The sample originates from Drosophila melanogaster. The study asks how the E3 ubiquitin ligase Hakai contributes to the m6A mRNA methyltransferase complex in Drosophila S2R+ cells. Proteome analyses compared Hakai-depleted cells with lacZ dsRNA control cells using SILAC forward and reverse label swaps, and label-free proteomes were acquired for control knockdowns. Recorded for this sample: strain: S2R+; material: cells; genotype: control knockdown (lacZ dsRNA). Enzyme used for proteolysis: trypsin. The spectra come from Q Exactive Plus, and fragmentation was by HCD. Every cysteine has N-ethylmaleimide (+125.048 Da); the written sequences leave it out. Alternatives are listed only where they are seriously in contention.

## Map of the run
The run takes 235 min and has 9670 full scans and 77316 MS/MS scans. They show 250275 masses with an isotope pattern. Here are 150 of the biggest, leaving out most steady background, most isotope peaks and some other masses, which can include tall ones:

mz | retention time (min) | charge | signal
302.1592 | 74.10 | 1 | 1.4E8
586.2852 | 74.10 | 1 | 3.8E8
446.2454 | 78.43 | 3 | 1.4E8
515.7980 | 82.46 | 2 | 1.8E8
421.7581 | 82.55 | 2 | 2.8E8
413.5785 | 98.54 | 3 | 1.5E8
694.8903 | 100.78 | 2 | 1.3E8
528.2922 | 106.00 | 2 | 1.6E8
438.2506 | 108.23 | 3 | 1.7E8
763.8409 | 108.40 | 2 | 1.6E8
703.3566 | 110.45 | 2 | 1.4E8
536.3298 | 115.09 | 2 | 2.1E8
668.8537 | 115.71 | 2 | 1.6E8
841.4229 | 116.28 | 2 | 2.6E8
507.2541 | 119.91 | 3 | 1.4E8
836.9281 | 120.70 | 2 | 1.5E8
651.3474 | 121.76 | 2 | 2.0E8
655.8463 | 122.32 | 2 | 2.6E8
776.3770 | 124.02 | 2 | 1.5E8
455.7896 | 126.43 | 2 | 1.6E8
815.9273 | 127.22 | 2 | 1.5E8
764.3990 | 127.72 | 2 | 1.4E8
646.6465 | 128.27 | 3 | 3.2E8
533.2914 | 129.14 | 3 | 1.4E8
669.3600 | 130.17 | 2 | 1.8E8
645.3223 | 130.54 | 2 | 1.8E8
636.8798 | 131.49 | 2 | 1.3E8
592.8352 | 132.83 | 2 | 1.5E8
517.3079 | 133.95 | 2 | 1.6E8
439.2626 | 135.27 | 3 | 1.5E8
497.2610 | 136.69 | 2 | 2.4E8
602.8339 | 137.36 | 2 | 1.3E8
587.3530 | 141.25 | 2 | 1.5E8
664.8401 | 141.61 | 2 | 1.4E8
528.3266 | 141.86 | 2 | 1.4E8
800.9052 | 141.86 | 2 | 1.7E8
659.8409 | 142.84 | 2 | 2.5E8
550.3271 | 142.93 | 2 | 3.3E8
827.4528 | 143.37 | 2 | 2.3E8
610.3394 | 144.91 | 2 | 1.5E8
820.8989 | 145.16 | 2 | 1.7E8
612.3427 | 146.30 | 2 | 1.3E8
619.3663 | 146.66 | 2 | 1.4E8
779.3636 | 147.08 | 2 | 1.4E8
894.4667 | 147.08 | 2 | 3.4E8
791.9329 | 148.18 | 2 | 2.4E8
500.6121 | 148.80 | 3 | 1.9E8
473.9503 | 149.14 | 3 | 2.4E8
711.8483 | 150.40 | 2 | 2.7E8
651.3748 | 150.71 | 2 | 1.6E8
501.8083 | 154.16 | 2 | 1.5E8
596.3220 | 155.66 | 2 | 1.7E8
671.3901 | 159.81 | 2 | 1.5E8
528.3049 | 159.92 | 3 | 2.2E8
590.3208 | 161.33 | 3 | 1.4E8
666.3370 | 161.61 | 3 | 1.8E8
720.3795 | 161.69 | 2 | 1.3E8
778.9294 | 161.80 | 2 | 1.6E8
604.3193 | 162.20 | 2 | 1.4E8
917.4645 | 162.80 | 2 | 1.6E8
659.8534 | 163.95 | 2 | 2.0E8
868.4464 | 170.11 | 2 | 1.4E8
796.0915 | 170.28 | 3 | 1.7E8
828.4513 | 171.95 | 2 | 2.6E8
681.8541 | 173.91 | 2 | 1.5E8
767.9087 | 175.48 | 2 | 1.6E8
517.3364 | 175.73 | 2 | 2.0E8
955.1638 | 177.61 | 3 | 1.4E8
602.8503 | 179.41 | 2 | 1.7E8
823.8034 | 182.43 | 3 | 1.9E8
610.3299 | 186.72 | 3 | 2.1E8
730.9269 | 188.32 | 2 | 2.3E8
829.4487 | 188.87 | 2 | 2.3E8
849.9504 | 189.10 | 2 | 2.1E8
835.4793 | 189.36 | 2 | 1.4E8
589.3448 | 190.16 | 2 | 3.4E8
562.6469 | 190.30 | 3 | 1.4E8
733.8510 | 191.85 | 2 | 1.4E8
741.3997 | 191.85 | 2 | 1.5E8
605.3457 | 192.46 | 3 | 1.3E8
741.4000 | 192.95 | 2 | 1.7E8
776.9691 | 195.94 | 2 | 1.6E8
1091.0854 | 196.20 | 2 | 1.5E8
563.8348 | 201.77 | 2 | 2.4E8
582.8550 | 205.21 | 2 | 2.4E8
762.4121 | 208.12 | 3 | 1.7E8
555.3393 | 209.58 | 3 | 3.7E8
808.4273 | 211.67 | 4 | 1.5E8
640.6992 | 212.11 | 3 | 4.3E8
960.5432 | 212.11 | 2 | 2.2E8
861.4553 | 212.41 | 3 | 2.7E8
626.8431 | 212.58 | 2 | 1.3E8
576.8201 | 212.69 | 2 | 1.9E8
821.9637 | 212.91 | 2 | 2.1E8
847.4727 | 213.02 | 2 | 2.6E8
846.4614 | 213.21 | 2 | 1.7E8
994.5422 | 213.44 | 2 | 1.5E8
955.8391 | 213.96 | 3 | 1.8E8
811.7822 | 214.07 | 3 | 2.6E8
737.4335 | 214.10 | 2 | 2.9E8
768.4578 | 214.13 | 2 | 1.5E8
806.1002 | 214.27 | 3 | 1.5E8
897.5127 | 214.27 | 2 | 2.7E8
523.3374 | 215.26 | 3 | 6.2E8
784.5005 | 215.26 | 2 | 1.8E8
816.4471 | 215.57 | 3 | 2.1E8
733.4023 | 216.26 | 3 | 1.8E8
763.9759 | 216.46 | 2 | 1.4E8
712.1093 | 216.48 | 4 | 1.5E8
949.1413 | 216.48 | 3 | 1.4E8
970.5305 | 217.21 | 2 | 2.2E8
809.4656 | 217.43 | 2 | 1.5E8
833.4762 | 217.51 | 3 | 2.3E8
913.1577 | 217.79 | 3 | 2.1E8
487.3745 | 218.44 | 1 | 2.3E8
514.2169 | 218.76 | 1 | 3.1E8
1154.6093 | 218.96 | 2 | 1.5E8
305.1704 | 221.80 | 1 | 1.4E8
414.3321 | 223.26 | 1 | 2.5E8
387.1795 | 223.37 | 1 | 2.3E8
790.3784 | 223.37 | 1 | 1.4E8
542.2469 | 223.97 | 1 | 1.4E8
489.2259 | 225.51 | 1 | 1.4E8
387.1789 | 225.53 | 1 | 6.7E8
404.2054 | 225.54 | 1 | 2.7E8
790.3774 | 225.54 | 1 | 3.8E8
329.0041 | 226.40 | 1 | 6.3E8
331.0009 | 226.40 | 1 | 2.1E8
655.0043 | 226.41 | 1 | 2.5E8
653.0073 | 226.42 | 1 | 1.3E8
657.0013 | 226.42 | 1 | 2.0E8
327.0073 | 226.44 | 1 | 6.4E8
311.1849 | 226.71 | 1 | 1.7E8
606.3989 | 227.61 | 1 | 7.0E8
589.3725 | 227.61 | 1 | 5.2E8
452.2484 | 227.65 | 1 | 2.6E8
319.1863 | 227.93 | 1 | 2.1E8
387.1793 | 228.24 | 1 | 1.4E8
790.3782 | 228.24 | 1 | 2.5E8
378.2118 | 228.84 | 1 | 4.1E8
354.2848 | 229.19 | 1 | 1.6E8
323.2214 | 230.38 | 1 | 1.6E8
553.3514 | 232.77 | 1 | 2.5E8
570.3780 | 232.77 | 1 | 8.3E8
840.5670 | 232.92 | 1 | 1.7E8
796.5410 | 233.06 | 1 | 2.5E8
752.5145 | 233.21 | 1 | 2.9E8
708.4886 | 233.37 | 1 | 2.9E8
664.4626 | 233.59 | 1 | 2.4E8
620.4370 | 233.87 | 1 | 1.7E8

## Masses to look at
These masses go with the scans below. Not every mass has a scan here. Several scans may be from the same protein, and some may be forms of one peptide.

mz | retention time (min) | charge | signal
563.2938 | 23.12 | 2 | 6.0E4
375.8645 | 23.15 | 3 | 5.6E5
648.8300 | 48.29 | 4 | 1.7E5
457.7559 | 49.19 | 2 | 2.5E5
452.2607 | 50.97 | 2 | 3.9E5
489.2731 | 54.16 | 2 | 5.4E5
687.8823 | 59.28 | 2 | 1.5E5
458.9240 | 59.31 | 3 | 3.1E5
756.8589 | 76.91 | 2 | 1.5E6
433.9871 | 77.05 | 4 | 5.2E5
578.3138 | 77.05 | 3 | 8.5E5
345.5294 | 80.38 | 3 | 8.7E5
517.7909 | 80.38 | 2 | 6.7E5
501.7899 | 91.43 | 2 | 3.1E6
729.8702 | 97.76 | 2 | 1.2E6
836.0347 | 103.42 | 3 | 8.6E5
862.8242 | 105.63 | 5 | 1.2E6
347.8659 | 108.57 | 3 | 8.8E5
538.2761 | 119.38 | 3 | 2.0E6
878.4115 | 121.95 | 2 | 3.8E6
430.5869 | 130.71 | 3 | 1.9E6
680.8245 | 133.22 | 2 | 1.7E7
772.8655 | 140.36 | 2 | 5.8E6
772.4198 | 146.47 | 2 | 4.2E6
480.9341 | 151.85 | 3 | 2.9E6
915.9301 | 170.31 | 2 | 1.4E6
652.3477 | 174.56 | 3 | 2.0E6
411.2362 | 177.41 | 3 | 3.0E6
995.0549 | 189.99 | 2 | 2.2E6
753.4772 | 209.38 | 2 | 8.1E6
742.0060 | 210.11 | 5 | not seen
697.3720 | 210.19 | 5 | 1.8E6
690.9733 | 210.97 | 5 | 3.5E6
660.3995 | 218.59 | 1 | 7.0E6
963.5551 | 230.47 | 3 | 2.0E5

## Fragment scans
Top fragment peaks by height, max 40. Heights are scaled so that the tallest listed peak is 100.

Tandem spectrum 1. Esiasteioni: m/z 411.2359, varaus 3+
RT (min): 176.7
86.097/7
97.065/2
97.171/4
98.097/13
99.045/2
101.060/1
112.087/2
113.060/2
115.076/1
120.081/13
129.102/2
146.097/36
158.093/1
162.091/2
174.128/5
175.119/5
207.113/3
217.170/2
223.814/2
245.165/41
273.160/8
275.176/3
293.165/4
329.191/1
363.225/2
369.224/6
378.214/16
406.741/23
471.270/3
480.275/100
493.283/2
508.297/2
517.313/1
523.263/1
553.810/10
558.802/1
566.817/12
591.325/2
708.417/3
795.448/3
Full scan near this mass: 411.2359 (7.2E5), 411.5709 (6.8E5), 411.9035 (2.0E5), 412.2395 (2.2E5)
Candidate sequences: none found

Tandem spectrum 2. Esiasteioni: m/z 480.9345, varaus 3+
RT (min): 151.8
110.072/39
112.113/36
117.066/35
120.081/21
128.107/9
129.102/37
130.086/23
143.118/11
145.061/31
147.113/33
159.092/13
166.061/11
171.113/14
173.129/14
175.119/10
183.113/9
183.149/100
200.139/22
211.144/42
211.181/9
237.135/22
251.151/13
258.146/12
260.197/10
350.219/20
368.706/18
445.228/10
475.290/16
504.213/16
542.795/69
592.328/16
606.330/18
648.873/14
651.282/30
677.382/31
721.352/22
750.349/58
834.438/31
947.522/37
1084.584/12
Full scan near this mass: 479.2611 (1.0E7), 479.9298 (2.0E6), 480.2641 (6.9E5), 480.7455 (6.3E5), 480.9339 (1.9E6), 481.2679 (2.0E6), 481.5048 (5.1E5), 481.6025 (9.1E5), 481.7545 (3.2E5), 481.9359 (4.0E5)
Candidate sequences: no reliable match

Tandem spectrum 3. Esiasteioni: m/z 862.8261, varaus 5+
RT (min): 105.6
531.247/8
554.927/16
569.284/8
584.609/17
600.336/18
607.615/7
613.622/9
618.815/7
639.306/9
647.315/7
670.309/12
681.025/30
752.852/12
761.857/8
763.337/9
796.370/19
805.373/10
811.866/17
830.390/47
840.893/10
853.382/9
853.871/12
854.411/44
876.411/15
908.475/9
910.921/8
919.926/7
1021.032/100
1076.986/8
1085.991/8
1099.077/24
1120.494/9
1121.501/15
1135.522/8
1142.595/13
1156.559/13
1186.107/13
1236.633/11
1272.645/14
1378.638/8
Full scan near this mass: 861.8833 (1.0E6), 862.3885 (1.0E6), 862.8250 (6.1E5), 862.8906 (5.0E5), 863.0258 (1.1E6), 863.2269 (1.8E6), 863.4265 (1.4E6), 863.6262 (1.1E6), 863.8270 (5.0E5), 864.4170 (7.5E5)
Candidate sequences: none found

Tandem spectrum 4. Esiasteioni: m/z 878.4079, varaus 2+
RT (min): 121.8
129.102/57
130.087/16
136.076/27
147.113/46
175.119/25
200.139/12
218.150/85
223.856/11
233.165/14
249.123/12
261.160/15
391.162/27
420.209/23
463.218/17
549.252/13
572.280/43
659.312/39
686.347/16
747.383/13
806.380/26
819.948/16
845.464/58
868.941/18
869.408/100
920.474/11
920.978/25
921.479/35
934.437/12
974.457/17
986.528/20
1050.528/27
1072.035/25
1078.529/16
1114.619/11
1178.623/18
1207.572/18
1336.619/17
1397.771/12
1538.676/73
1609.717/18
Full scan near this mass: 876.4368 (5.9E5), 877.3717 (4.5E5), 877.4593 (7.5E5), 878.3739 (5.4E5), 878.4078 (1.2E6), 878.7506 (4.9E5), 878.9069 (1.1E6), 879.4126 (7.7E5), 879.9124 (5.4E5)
Candidate sequences: unassigned

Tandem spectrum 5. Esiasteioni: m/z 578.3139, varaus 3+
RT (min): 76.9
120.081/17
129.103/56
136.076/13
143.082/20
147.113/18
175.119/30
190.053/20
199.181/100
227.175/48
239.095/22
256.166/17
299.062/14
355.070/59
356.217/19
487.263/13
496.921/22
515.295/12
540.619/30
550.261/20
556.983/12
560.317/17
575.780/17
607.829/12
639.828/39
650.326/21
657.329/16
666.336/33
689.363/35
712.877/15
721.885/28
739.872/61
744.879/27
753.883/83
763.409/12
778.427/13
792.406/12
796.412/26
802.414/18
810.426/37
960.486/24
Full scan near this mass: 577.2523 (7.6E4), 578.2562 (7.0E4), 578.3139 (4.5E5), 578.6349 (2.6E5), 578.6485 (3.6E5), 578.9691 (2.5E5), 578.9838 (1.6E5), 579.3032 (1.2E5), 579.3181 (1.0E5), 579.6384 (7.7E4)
Candidate sequences:
  ILEVKGDVSNVEM(+15.99)KR | secure
From: Galectin (galectin, E1JHQ0)
Ion assignments: 199.181 -> a2, 753.883 -> y13++, 227.175 -> b2, 639.828 -> y11++, 810.426 -> y14++, 689.363 -> y12++, 175.119 -> y1, 540.619 -> y14+++, 721.885 -> y13-CH4SO++, 744.879 -> y13-H2O++, 960.486 -> y8-H2O, 356.217 -> b3, 575.780 -> y10++, 778.427 -> y14-CH4SO++, 556.983 -> parent-CH4SO+++, 792.406 -> y6, 607.829 -> y11-CH4SO++, 515.295 -> y4-CH4SO

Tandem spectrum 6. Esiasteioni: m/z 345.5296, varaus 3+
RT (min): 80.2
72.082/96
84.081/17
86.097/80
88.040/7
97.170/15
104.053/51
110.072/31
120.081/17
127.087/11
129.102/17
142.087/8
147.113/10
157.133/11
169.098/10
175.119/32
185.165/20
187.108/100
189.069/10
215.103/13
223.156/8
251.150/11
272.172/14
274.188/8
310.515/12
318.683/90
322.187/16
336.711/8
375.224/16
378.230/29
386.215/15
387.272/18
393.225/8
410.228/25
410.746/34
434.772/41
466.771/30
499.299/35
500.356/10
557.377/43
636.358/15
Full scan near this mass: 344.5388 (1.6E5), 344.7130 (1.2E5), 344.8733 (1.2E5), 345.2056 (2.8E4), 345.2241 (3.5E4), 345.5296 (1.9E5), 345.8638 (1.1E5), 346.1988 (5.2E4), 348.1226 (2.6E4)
Candidate sequences:
  DVALHINPR | secure
From: Galectin (galectin, E1JHQ0)
Ion assignments: 187.108 -> a2, 72.082 -> immonium V, 318.683 -> y5++, 86.097 -> immonium L/I, 499.299 -> y4, 410.746 -> y7++, 175.119 -> y1, 110.072 -> immonium H, 375.224 -> y6++, 322.187 -> int(ALH), 636.358 -> y5, 386.215 -> y3, 272.172 -> y2, 215.103 -> b2, 251.150 -> int(LH), 223.156 -> int(LH-CO), 88.040 -> a1

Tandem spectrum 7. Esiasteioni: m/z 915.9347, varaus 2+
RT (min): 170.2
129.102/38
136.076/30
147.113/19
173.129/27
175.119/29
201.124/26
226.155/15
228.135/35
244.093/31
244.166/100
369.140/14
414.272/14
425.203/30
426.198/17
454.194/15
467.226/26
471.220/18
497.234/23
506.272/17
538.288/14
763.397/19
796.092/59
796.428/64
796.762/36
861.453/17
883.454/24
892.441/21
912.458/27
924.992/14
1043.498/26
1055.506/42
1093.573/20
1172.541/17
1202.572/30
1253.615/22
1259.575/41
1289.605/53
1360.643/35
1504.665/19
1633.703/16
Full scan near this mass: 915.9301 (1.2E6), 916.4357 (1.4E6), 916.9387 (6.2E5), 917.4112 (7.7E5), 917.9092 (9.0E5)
Candidate sequences:
  GGLNEASFYEYADAVPK | secure
From: Galectin (galectin, E1JHQ0)
Ion assignments: 244.166 -> y2, 1289.605 -> y11, 1055.506 -> y9, 129.102 -> y1-H2O, 228.135 -> b3, 1360.643 -> y12, 136.076 -> immonium Y, 1202.572 -> y10, 892.441 -> y8, 763.397 -> y7, 147.113 -> y1, 471.220 -> b5, 226.155 -> y2-H2O, 454.194 -> b5-NH3, 414.272 -> y4

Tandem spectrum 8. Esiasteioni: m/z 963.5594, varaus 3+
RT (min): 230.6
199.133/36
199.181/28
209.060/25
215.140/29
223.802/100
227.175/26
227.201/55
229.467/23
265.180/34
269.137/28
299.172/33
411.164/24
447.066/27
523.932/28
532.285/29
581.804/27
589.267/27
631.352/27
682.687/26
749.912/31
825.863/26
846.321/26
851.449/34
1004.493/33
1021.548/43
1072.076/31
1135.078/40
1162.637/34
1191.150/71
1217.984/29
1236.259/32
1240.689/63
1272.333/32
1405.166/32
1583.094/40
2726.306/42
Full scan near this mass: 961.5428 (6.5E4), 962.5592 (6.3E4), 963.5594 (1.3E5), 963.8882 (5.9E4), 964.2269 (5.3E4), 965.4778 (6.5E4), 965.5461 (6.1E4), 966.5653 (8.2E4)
Candidate sequences: no reliable match

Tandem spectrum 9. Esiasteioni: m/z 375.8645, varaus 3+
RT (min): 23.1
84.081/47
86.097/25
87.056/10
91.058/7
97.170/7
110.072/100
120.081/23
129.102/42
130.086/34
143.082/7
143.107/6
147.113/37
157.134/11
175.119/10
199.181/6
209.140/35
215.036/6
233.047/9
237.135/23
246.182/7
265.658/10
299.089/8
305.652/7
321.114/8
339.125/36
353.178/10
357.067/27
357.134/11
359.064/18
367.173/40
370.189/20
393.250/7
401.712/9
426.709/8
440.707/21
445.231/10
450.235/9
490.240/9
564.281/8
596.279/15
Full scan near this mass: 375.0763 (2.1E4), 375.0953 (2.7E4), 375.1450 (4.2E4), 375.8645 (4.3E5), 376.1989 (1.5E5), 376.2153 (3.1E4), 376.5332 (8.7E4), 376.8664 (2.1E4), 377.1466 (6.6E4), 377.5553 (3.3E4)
Candidate sequences:
  HVSTGNHFVK | secure
From: Thioredoxin domain-containing protein 5 homolog (prtp, Q9VYV3)
Ion assignments: 110.072 -> immonium H, 84.081 -> immonium K-NH3, 129.102 -> y1-H2O, 367.173 -> b7++, 147.113 -> y1, 209.140 -> a2, 130.086 -> y1-NH3, 237.135 -> b2, 120.081 -> immonium F, 440.707 -> b8++, 370.189 -> parent-NH3+++, 596.279 -> b6, 265.658 -> y4++, 445.231 -> y8++, 87.056 -> immonium N, 490.240 -> b9++, 401.712 -> y7++, 393.250 -> y3, 246.182 -> y2

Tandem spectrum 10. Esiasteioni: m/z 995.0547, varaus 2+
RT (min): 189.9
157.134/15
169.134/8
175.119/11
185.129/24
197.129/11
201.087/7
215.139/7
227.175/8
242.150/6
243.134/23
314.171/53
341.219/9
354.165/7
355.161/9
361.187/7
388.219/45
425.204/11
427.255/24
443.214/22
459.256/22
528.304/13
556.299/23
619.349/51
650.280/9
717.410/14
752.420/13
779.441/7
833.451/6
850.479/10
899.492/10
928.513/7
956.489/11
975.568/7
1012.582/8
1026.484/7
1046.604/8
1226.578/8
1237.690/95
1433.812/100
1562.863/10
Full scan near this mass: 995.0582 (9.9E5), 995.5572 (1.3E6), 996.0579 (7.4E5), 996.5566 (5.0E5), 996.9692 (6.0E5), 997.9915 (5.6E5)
Candidate sequences:
  ALELEPVPQLNLNVAPGSK | secure
From: Survival of motor neuron-related-splicing factor 30 (Tdrd3, Q9VUH8)
Ion assignments: 1433.812 -> y14, 1237.690 -> y12, 314.171 -> b3, 619.349 -> y12++, 388.219 -> y4, 185.129 -> b2, 427.255 -> b4, 556.299 -> b5, 243.134 -> int(LE), 459.256 -> y5, 157.134 -> a2, 717.410 -> y14++, 528.304 -> a5, 752.420 -> b7, 197.129 -> int(PV), 1562.863 -> y15, 899.492 -> y9, 341.219 -> int(LNL), 169.134 -> int(PV-CO), 1012.582 -> y10, 215.139 -> int(LE-CO), 242.150 -> int(QL)

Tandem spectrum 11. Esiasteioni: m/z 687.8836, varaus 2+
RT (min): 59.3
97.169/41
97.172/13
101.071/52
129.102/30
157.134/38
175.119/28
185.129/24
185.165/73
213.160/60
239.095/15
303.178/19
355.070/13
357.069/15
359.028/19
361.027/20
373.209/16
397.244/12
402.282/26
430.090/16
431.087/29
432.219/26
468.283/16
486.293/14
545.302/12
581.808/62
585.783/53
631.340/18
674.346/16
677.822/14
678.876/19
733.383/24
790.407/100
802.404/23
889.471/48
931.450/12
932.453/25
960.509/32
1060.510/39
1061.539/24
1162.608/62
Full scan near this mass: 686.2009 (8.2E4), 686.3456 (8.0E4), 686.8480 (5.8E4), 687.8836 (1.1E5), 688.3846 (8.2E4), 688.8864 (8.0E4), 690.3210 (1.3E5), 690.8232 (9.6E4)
Candidate sequences:
  IVTTAVGSEDVRK | secure
From: Survival of motor neuron-related-splicing factor 30 (Tdrd3, Q9VUH8)
Ion assignments: 790.407 -> y7, 185.165 -> a2, 581.808 -> y11++, 1162.608 -> y11, 213.160 -> b2, 889.471 -> y8, 960.509 -> y9, 129.102 -> y1-H2O, 402.282 -> y3, 733.383 -> y6, 678.876 -> parent-H2O++, 631.340 -> y12++, 468.283 -> b5-H2O, 373.209 -> int(VTTA), 486.293 -> b5, 397.244 -> b4-H2O
Probable co-eluting peptide: ALQQEQEIEQR, 2+, precursor 686.35. Ions: 175.119 -> y1, 185.129 -> b2, 303.178 -> y2, 432.219 -> y3, 545.302 -> y4, 674.346 -> y5, 802.404 -> y6, 931.450 -> y7

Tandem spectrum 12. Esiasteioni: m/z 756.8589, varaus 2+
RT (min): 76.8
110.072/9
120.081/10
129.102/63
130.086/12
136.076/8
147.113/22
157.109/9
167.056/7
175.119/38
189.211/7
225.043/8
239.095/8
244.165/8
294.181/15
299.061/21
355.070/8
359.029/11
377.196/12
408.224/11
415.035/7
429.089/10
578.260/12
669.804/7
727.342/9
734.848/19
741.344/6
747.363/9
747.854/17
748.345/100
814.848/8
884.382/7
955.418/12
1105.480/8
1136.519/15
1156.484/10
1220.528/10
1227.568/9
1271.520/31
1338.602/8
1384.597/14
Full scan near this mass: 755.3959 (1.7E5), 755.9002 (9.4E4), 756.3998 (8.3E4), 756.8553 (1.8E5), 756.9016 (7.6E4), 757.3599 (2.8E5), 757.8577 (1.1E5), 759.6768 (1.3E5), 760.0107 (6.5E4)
Candidate sequences:
  KIDSNAESEMNFK | probable
From: Survival of motor neuron-related-splicing factor 30 (Tdrd3, Q9VUH8)
Ion assignments: 748.345 -> parent-NH3++, 129.102 -> y1-H2O, 1271.520 -> y11, 147.113 -> y1, 747.854 -> parent-H2O++, 294.181 -> y2, 1384.597 -> y12, 130.086 -> y1-NH3, 955.418 -> y8, 408.224 -> y3, 1156.484 -> y10, 120.081 -> immonium F, 1105.480 -> b10, 884.382 -> y7, 741.344 -> b7-NH3

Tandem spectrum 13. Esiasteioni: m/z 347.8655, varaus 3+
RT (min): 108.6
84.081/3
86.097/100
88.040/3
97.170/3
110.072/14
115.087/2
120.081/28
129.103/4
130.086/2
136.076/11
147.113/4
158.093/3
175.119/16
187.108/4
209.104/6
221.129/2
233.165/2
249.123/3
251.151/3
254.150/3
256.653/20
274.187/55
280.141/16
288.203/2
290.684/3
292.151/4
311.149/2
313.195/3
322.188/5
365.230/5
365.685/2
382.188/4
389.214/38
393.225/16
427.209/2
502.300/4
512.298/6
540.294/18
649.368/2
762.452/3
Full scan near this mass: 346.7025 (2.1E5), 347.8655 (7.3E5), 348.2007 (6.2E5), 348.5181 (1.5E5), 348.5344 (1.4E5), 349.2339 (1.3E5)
Candidate sequences:
  AAHLFIDVR | secure
From: DNA repair protein Rad21 (vtd, Q9UB09)
Ion assignments: 86.097 -> immonium L/I, 274.187 -> y2, 389.214 -> y3, 120.081 -> immonium F, 540.294 -> b5, 175.119 -> y1, 393.225 -> b4, 280.141 -> b3, 110.072 -> immonium H, 209.104 -> int(AH), 512.298 -> a5, 322.188 -> int(AHL), 365.230 -> a4, 502.300 -> y4, 762.452 -> y6, 158.093 -> y1-NH3, 88.040 -> immonium D, 251.151 -> int(HL), 649.368 -> y5, 115.087 -> a2

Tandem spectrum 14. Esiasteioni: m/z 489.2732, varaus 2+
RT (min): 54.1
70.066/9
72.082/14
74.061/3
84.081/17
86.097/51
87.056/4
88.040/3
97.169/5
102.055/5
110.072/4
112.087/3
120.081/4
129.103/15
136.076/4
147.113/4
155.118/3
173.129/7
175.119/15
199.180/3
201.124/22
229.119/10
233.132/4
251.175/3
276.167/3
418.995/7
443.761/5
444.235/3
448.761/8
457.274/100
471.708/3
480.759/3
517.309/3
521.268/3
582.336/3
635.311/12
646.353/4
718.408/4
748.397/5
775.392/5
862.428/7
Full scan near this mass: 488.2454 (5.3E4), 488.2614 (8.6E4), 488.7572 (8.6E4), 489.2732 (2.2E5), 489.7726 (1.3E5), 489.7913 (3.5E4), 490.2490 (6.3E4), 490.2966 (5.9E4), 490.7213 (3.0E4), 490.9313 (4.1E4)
Candidate sequences: no reliable match

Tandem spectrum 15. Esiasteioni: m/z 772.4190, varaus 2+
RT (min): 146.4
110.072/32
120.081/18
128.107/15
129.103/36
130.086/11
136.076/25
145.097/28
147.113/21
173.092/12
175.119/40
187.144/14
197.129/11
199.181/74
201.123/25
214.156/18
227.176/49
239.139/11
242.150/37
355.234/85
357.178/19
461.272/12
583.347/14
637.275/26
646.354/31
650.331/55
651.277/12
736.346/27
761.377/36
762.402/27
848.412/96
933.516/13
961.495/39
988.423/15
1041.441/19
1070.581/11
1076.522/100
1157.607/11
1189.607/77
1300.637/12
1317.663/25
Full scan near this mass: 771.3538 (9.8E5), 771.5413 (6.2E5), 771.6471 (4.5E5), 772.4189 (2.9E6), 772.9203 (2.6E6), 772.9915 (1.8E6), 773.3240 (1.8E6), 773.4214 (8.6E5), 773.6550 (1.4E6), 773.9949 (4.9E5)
Candidate sequences:
  LLQLDLSDGQNSIK | secure
From: Survival of motor neuron-related-splicing factor 30 (Tdrd3, Q9VUH8)
Ion assignments: 1076.522 -> y10, 848.412 -> y8, 355.234 -> b3, 1189.607 -> y11, 199.181 -> a2, 650.331 -> y12-H2O++, 227.176 -> b2, 961.495 -> y9, 242.150 -> int(LQ), 761.377 -> y7, 129.103 -> y1-H2O, 646.354 -> y6, 201.123 -> int(LS), 1317.663 -> y12, 147.113 -> y1, 357.178 -> int(QLD), 214.156 -> int(LQ-CO), 583.347 -> b5, 461.272 -> y4, 1300.637 -> y12-NH3, 130.086 -> y1-NH3

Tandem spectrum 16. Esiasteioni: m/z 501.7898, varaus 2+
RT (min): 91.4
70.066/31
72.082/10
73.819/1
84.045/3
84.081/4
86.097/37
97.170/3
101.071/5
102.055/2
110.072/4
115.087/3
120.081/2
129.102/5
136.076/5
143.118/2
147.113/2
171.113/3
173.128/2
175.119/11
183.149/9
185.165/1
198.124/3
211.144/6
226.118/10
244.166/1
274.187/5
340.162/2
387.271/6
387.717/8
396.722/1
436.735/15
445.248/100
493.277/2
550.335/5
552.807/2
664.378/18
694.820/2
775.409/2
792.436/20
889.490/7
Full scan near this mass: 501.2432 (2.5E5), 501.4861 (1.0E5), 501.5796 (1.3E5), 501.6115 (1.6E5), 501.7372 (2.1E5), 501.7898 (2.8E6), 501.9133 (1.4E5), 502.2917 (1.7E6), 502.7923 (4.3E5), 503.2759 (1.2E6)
Candidate sequences:
  LPQNYIVR | secure
From: Galectin (galectin, E1JHQ0)
Ion assignments: 445.248 -> y7++, 86.097 -> immonium L/I, 70.066 -> immonium P, 792.436 -> y6, 664.378 -> y5, 436.735 -> y7-NH3++, 175.119 -> y1, 226.118 -> int(PQ), 72.082 -> immonium V, 183.149 -> a2, 889.490 -> y7, 211.144 -> b2, 387.271 -> y3, 101.071 -> immonium Q, 136.076 -> immonium Y, 550.335 -> y4, 274.187 -> y2, 198.124 -> int(PQ-CO), 84.045 -> immonium Q-NH3, 493.277 -> parent-NH3++, 775.409 -> y6-NH3, 340.162 -> int(PQN), 396.722 -> y6++

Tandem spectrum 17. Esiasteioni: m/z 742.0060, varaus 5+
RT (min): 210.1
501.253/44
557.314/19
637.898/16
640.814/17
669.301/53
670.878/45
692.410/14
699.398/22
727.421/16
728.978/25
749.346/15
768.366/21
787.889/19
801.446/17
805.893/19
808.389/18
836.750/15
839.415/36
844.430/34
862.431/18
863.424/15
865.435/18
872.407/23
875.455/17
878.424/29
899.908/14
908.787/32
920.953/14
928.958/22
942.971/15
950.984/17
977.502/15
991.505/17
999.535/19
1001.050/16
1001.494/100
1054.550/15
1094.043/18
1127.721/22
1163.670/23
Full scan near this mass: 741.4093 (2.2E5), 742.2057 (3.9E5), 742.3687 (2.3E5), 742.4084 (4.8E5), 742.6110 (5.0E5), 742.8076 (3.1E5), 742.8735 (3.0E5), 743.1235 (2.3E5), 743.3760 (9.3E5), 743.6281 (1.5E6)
Candidate sequences:
  VRLLPHSFYINLQQGQDIWPHPVIAFHLNPR | uncertain
From: Galectin (galectin, E1JHQ0), if the peptide is right
Ion assignments: 670.878 -> b11++, 1163.670 -> y10, 699.398 -> y12++, 557.314 -> b9++, 727.421 -> b12++, 1054.550 -> y18-NH3++

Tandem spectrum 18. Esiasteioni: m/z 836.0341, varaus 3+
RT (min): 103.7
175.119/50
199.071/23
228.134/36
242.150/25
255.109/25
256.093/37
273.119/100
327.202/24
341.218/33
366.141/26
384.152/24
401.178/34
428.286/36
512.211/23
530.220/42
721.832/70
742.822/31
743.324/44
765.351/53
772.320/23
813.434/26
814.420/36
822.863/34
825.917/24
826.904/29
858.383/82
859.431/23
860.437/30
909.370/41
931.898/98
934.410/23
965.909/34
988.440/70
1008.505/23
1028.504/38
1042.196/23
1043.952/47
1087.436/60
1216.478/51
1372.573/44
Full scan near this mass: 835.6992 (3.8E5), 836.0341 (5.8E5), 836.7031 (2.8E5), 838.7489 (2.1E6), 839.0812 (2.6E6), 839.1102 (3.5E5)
Candidate sequences: none found

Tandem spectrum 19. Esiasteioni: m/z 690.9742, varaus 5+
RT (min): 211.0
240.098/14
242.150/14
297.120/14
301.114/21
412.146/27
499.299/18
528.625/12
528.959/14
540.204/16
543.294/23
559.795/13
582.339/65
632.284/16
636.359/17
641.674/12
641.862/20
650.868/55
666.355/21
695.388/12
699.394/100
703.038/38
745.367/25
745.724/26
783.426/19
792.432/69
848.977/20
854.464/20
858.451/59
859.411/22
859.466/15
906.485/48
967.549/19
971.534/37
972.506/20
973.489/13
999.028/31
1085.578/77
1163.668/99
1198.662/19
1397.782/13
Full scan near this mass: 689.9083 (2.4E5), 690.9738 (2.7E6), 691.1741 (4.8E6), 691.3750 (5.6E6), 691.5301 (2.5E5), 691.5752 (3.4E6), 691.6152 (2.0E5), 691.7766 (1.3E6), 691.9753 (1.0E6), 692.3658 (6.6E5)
Candidate sequences:
  LLPHSFYINLQQGQDIWPHPVIAFHLNPR | probable
From: Galectin (galectin, E1JHQ0)
Ion assignments: 699.394 -> y12++, 1163.668 -> y10, 1085.578 -> b9, 792.432 -> y13++, 582.339 -> y10++, 858.451 -> b7, 650.868 -> y11++, 906.485 -> y15++, 971.534 -> b8, 999.028 -> y17++, 745.367 -> int(PHSFYI), 543.294 -> b9++, 666.355 -> y17+++, 301.114 -> int(GQD), 848.977 -> y14++, 854.464 -> y7, 783.426 -> y6, 1198.662 -> b10, 967.549 -> y8, 499.299 -> y4, 636.359 -> y5, 632.284 -> int(PHSFY), 528.959 -> y13+++ M+1, 242.150 -> int(LQ), 1397.782 -> y12, 695.388 -> b6, 528.625 -> y13+++

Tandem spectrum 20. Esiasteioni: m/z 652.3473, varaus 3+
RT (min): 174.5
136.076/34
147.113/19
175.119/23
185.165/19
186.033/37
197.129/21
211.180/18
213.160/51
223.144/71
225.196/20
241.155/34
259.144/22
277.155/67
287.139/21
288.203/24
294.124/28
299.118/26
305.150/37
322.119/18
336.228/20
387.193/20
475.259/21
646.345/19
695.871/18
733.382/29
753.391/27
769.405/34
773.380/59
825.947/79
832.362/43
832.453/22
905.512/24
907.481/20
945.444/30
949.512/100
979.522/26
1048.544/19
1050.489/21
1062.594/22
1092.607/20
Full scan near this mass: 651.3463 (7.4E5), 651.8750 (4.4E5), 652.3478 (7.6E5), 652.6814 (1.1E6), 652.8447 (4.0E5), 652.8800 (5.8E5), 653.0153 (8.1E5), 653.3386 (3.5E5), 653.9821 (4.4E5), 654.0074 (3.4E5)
Candidate sequences: unknown

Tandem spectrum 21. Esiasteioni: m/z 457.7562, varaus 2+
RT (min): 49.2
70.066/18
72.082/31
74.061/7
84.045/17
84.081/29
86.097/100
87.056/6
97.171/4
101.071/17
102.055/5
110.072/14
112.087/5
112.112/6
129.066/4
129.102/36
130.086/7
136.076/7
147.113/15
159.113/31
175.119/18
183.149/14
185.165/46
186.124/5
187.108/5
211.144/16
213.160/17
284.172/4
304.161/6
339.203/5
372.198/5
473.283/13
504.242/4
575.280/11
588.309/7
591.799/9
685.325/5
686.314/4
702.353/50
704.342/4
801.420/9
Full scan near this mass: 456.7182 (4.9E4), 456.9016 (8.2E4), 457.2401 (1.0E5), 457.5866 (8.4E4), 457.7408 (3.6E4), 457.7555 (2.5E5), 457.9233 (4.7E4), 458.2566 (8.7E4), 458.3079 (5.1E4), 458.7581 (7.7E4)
Candidate sequences:
  IVNDALNR | secure
From: Survival of motor neuron-related-splicing factor 30 (Tdrd3, Q9VUH8)
Ion assignments: 86.097 -> immonium L/I, 702.353 -> y6, 185.165 -> a2, 72.082 -> immonium V, 175.119 -> y1, 213.160 -> b2, 473.283 -> y4, 801.420 -> y7, 588.309 -> y5, 87.056 -> immonium N, 685.325 -> y6-NH3, 112.087 -> immonium R-NH3

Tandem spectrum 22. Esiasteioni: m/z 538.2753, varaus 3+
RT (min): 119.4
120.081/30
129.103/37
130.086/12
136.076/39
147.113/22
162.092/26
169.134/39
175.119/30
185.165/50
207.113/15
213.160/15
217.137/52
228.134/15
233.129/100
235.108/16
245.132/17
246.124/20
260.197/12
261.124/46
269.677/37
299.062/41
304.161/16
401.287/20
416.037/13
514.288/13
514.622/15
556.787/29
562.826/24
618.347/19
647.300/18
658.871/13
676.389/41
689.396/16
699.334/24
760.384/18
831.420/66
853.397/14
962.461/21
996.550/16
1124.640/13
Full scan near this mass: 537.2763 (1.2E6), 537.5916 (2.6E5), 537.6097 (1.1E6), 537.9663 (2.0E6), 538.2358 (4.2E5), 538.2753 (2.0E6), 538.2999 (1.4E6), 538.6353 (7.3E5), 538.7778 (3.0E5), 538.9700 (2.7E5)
Candidate sequences: no reliable match

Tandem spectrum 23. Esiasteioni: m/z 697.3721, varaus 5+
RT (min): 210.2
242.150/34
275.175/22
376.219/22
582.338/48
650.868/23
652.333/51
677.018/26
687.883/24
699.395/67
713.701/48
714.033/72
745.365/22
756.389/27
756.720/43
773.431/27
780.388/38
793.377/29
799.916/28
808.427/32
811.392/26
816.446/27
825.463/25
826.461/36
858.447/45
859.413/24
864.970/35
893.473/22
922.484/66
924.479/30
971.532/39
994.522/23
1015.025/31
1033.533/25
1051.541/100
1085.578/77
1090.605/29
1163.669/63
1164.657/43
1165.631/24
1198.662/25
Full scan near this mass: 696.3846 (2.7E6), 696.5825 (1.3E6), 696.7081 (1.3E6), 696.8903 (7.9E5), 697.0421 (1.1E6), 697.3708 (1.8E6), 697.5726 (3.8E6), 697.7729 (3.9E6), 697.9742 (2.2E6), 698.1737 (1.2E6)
Candidate sequences:
  LLPHSFYINLQQGQDIW(+31.99)PHPVIAFHLNPR | uncertain
From: Galectin (galectin, E1JHQ0), if the peptide is right
Ion assignments: 1085.578 -> b9, 699.395 -> y12++, 922.484 -> y15++, 1163.669 -> y10, 582.338 -> y10++, 858.447 -> b7, 971.532 -> b8, 864.970 -> y14++, 242.150 -> int(LQ), 808.427 -> y13++, 1015.025 -> y17++, 799.916 -> y13-NH3++, 677.018 -> y17+++, 1198.662 -> b10, 650.868 -> y11++, 745.365 -> int(PHSFYI)

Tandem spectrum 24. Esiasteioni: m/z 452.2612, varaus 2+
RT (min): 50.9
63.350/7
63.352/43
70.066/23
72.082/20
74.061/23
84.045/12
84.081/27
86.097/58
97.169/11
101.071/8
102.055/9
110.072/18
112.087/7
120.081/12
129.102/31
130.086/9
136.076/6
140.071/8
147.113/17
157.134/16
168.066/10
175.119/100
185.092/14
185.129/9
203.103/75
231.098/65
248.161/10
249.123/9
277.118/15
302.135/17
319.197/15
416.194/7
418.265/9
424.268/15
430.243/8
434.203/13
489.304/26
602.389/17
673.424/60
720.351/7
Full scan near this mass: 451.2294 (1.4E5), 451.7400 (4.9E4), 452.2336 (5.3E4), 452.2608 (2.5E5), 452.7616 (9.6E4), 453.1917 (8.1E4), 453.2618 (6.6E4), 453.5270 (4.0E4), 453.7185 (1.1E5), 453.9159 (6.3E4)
Candidate sequences:
  TEAIAVATK | secure
From: Survival of motor neuron-related-splicing factor 30 (Tdrd3, Q9VUH8)
Ion assignments: 203.103 -> a2, 231.098 -> b2, 673.424 -> y7, 86.097 -> immonium L/I, 129.102 -> y1-H2O, 84.081 -> immonium K-NH3, 489.304 -> y5, 74.061 -> a1, 72.082 -> immonium V, 602.389 -> y6, 302.135 -> b3, 147.113 -> y1, 157.134 -> int(AI-CO), 319.197 -> y3, 84.045 -> immonium E-H2O, 248.161 -> y2, 418.265 -> y4, 185.129 -> int(AI), 130.086 -> y1-NH3, 102.055 -> immonium E

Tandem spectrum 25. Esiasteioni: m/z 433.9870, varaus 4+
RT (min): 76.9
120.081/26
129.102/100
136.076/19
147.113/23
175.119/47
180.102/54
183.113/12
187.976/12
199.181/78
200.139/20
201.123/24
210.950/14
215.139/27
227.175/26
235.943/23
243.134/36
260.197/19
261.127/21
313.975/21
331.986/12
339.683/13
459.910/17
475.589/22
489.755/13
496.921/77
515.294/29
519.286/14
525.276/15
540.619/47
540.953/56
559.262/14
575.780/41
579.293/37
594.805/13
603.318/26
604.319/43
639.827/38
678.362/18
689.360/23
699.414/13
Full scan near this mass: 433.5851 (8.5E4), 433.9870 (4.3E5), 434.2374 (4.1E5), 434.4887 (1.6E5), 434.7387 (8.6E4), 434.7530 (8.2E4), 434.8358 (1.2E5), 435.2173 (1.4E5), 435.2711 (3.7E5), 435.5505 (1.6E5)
Same neutral mass as scan 5, at another charge and at about the same time. The peaks in common include that scan's b2, y1, y10++, y11++, y12++ and y14+++.
Candidate sequences:
  ILEVKGDVSNVEM(+15.99)KR | secure
From: Galectin (galectin, E1JHQ0)
Ion assignments: 199.181 -> a2, 540.953 -> y14+++ M+1, 175.119 -> y1, 540.619 -> y14+++, 575.780 -> y10++, 639.827 -> y11++, 579.293 -> y4, 515.294 -> y4-CH4SO, 227.175 -> b2, 689.360 -> y12++, 678.362 -> y5, 459.910 -> y12+++, 519.286 -> b10-H2O++, 339.683 -> y5++, 489.755 -> y8++

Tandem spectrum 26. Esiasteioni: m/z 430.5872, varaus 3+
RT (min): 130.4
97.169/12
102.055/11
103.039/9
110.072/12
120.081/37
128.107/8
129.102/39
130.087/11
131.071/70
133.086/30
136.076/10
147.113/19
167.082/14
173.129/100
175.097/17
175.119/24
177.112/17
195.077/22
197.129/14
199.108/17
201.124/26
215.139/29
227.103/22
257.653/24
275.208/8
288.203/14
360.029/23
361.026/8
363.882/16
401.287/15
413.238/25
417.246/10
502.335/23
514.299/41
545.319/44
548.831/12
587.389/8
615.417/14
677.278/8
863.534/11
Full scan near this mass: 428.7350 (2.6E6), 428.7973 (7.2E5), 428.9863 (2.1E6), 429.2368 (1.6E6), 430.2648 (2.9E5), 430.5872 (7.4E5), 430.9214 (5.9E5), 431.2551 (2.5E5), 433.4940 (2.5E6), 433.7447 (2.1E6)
Candidate sequences:
  SLPELQAYLKK | probable
From: Thioredoxin domain-containing protein 5 homolog (prtp, Q9VYV3)
Ion assignments: 173.129 -> a2, 545.319 -> y9++, 129.102 -> y1-H2O, 201.124 -> b2, 147.113 -> y1, 363.882 -> y9+++, 130.087 -> y1-NH3, 102.055 -> immonium E, 863.534 -> y7, 136.076 -> immonium Y, 275.208 -> y2

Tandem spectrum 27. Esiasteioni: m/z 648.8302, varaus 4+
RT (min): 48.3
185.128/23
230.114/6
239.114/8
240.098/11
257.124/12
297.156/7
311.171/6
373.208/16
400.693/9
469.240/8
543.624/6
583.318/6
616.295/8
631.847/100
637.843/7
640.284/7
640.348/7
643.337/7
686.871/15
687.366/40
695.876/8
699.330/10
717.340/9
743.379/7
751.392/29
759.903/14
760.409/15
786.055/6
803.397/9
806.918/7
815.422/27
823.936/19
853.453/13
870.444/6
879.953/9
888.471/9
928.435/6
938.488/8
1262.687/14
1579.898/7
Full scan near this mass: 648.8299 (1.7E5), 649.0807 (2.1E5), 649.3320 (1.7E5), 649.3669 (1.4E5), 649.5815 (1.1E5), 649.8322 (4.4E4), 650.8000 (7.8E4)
Candidate sequences:
  LAGSGTETTQQQQPAQLHSQKPEK | probable
From: Survival of motor neuron-related-splicing factor 30 (Tdrd3, Q9VUH8)
Ion assignments: 631.847 -> y11++, 687.366 -> y12-NH3++, 751.392 -> y13-NH3++, 815.422 -> y14-NH3++, 185.128 -> b2, 823.936 -> y14++, 373.208 -> y3, 686.871 -> y12-H2O++, 760.409 -> y13++ M+1, 1262.687 -> y11, 759.903 -> y13++, 853.453 -> y7, 257.124 -> int(QQ), 699.330 -> b8-H2O, 803.397 -> y22+++, 717.340 -> b8, 938.488 -> y16++, 469.240 -> b6-H2O, 695.876 -> y12++, 616.295 -> b7, 297.156 -> int(QPA), 928.435 -> b10-H2O, 230.114 -> int(TQ), 583.318 -> y10++, 311.171 -> b4-H2O

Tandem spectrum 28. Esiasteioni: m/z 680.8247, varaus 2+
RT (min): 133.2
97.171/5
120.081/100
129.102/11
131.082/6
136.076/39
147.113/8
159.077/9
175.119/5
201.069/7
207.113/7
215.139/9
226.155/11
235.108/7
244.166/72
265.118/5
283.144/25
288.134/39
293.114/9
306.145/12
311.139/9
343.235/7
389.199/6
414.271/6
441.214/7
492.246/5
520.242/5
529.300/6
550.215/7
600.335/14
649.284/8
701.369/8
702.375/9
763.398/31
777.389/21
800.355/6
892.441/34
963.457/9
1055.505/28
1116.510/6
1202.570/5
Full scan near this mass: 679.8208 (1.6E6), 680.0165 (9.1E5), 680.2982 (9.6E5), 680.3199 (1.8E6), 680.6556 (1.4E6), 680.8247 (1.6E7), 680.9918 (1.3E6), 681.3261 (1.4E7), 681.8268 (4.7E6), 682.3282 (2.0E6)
Relative to scan 7, this peptide measures about 470.22 Da lighter. The peaks in common include scan 7's y1, y2, y4, y7, y8, y9 and y10.
Candidate sequences:
  ASFYEYADAVPK | secure
From: Galectin (galectin, E1JHQ0)
Ion assignments: 120.081 -> immonium F, 244.166 -> y2, 288.134 -> b3-H2O, 136.076 -> immonium Y, 892.441 -> y8, 763.398 -> y7, 1055.505 -> y9, 283.144 -> int(FY-CO), 600.335 -> y6, 306.145 -> b3, 226.155 -> y2-H2O, 129.102 -> y1-H2O, 159.077 -> b2, 311.139 -> int(FY), 293.114 -> int(YE), 147.113 -> y1, 207.113 -> int(SF-CO), 343.235 -> y3, 235.108 -> int(SF), 414.271 -> y4, 131.082 -> a2, 529.300 -> y5, 265.118 -> int(YE-CO), 1202.570 -> y10

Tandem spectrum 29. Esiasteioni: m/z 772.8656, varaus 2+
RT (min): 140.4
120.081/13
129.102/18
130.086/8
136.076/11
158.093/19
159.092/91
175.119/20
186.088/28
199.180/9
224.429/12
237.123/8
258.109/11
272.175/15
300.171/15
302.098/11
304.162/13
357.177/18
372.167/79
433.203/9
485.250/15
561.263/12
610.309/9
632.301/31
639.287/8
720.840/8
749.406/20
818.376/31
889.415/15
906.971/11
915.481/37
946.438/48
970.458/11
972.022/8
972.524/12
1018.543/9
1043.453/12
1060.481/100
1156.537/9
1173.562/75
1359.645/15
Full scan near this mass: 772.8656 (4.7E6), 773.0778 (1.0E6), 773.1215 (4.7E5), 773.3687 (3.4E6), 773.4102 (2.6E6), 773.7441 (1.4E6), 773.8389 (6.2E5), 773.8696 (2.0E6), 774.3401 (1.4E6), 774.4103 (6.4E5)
Candidate sequences:
  NAWLNGAWAQEER | secure
From: Galectin (galectin, E1JHQ0)
Ion assignments: 1060.481 -> y9, 159.092 -> immonium W, 372.167 -> b3, 1173.562 -> y10, 946.438 -> y8, 632.301 -> y5, 818.376 -> y6, 186.088 -> b2, 175.119 -> y1, 158.093 -> a2, 300.171 -> int(WL), 272.175 -> int(WL-CO), 485.250 -> b4, 1359.645 -> y11, 889.415 -> y7, 304.162 -> y2, 1043.453 -> y9-NH3, 561.263 -> y4, 258.109 -> int(QE), 1156.537 -> y10-NH3, 433.203 -> y3, 639.287 -> b6-NH3

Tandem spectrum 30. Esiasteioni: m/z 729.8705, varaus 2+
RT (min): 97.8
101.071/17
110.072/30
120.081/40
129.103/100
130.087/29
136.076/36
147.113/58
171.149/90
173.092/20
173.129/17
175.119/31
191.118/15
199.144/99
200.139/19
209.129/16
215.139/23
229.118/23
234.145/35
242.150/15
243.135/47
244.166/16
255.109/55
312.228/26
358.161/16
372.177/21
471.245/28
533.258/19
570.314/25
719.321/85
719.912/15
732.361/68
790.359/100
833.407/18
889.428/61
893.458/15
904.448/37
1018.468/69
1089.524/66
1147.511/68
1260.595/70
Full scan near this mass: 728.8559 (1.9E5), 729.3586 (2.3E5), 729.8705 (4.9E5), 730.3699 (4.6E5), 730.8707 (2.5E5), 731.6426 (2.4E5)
Candidate sequences:
  VVIEEVAGEEDAAK | secure
From: Thioredoxin domain-containing protein 5 homolog (prtp, Q9VYV3)
Ion assignments: 790.359 -> y8, 129.103 -> y1-H2O, 199.144 -> b2, 171.149 -> a2, 719.321 -> y7, 1260.595 -> y12, 1018.468 -> y10, 1147.511 -> y11, 889.428 -> y9, 147.113 -> y1, 243.135 -> int(IE), 130.087 -> y1-NH3, 471.245 -> int(VIEE), 312.228 -> b3, 570.314 -> b5, 229.118 -> int(EV), 215.139 -> int(IE-CO), 372.177 -> int(IEE), 200.139 -> y2-H2O, 533.258 -> y5, 358.161 -> int(EEV)

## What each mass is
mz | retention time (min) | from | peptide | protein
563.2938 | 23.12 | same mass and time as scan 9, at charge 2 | HVSTGNHFVK | prtp
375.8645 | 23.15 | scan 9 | HVSTGNHFVK | prtp
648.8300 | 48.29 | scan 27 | LAGSGTETTQQQQPAQLHSQKPEK | Tdrd3
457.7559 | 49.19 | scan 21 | IVNDALNR | Tdrd3
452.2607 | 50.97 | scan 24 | TEAIAVATK | Tdrd3
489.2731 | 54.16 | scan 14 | unknown | -
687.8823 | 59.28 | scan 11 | IVTTAVGSEDVRK | Tdrd3
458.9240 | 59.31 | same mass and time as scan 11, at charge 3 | IVTTAVGSEDVRK | Tdrd3
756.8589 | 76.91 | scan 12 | KIDSNAESEMNFK | Tdrd3
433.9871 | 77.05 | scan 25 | ILEVKGDVSNVEM(+15.99)KR | galectin
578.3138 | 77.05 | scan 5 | ILEVKGDVSNVEM(+15.99)KR | galectin
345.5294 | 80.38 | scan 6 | DVALHINPR | galectin
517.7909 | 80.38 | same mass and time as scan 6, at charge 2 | DVALHINPR | galectin
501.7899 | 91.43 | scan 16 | LPQNYIVR | galectin
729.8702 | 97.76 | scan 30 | VVIEEVAGEEDAAK | prtp
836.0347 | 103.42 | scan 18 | unknown | -
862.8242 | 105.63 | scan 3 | unknown | -
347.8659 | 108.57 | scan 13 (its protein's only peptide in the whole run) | AAHLFIDVR | vtd (rests on one peptide)
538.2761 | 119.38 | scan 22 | unknown | -
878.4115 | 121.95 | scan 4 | unknown | -
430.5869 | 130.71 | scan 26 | SLPELQAYLKK | prtp
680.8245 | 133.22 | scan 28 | ASFYEYADAVPK | galectin
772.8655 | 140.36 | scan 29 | NAWLNGAWAQEER | galectin
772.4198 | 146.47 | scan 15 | LLQLDLSDGQNSIK | Tdrd3
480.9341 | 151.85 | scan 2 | unknown | -
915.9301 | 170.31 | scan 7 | GGLNEASFYEYADAVPK | galectin
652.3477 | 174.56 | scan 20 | unknown | -
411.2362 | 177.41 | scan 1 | unknown | -
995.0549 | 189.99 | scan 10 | ALELEPVPQLNLNVAPGSK | Tdrd3
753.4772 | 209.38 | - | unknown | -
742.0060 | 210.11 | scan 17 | VRLLPHSFYINLQQGQDIWPHPVIAFHLNPR (uncertain) | galectin, if the peptide is right
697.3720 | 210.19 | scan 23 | LLPHSFYINLQQGQDIW(+31.99)PHPVIAFHLNPR (only a guess) | galectin, if the peptide is right
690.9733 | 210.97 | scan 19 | LLPHSFYINLQQGQDIWPHPVIAFHLNPR | galectin
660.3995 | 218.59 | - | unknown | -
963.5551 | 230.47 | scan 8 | unknown | -

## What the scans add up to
- Scans 5, 6, 7, 16, 19, 25, 28 and 29: 7 peptides of Galectin (galectin, E1JHQ0). These scans cover residues 20-36, 76-92, 153-167, 262-290 and 307-319 of its 402 residues. Scans 17 and 23 may belong here too.
- Scans 9, 26 and 30: 3 peptides of Thioredoxin domain-containing protein 5 homolog (prtp, Q9VYV3). These scans cover residues 179-188, 287-300 and 399-409 of its 416 residues.
- Scans 10, 11, 12, 15, 21, 24 and 27: 7 peptides of Survival of motor neuron-related-splicing factor 30 (Tdrd3, Q9VUH8). These scans cover residues 21-41, 89-121, 188-200, 222-230 and 600-623 of its 836 residues.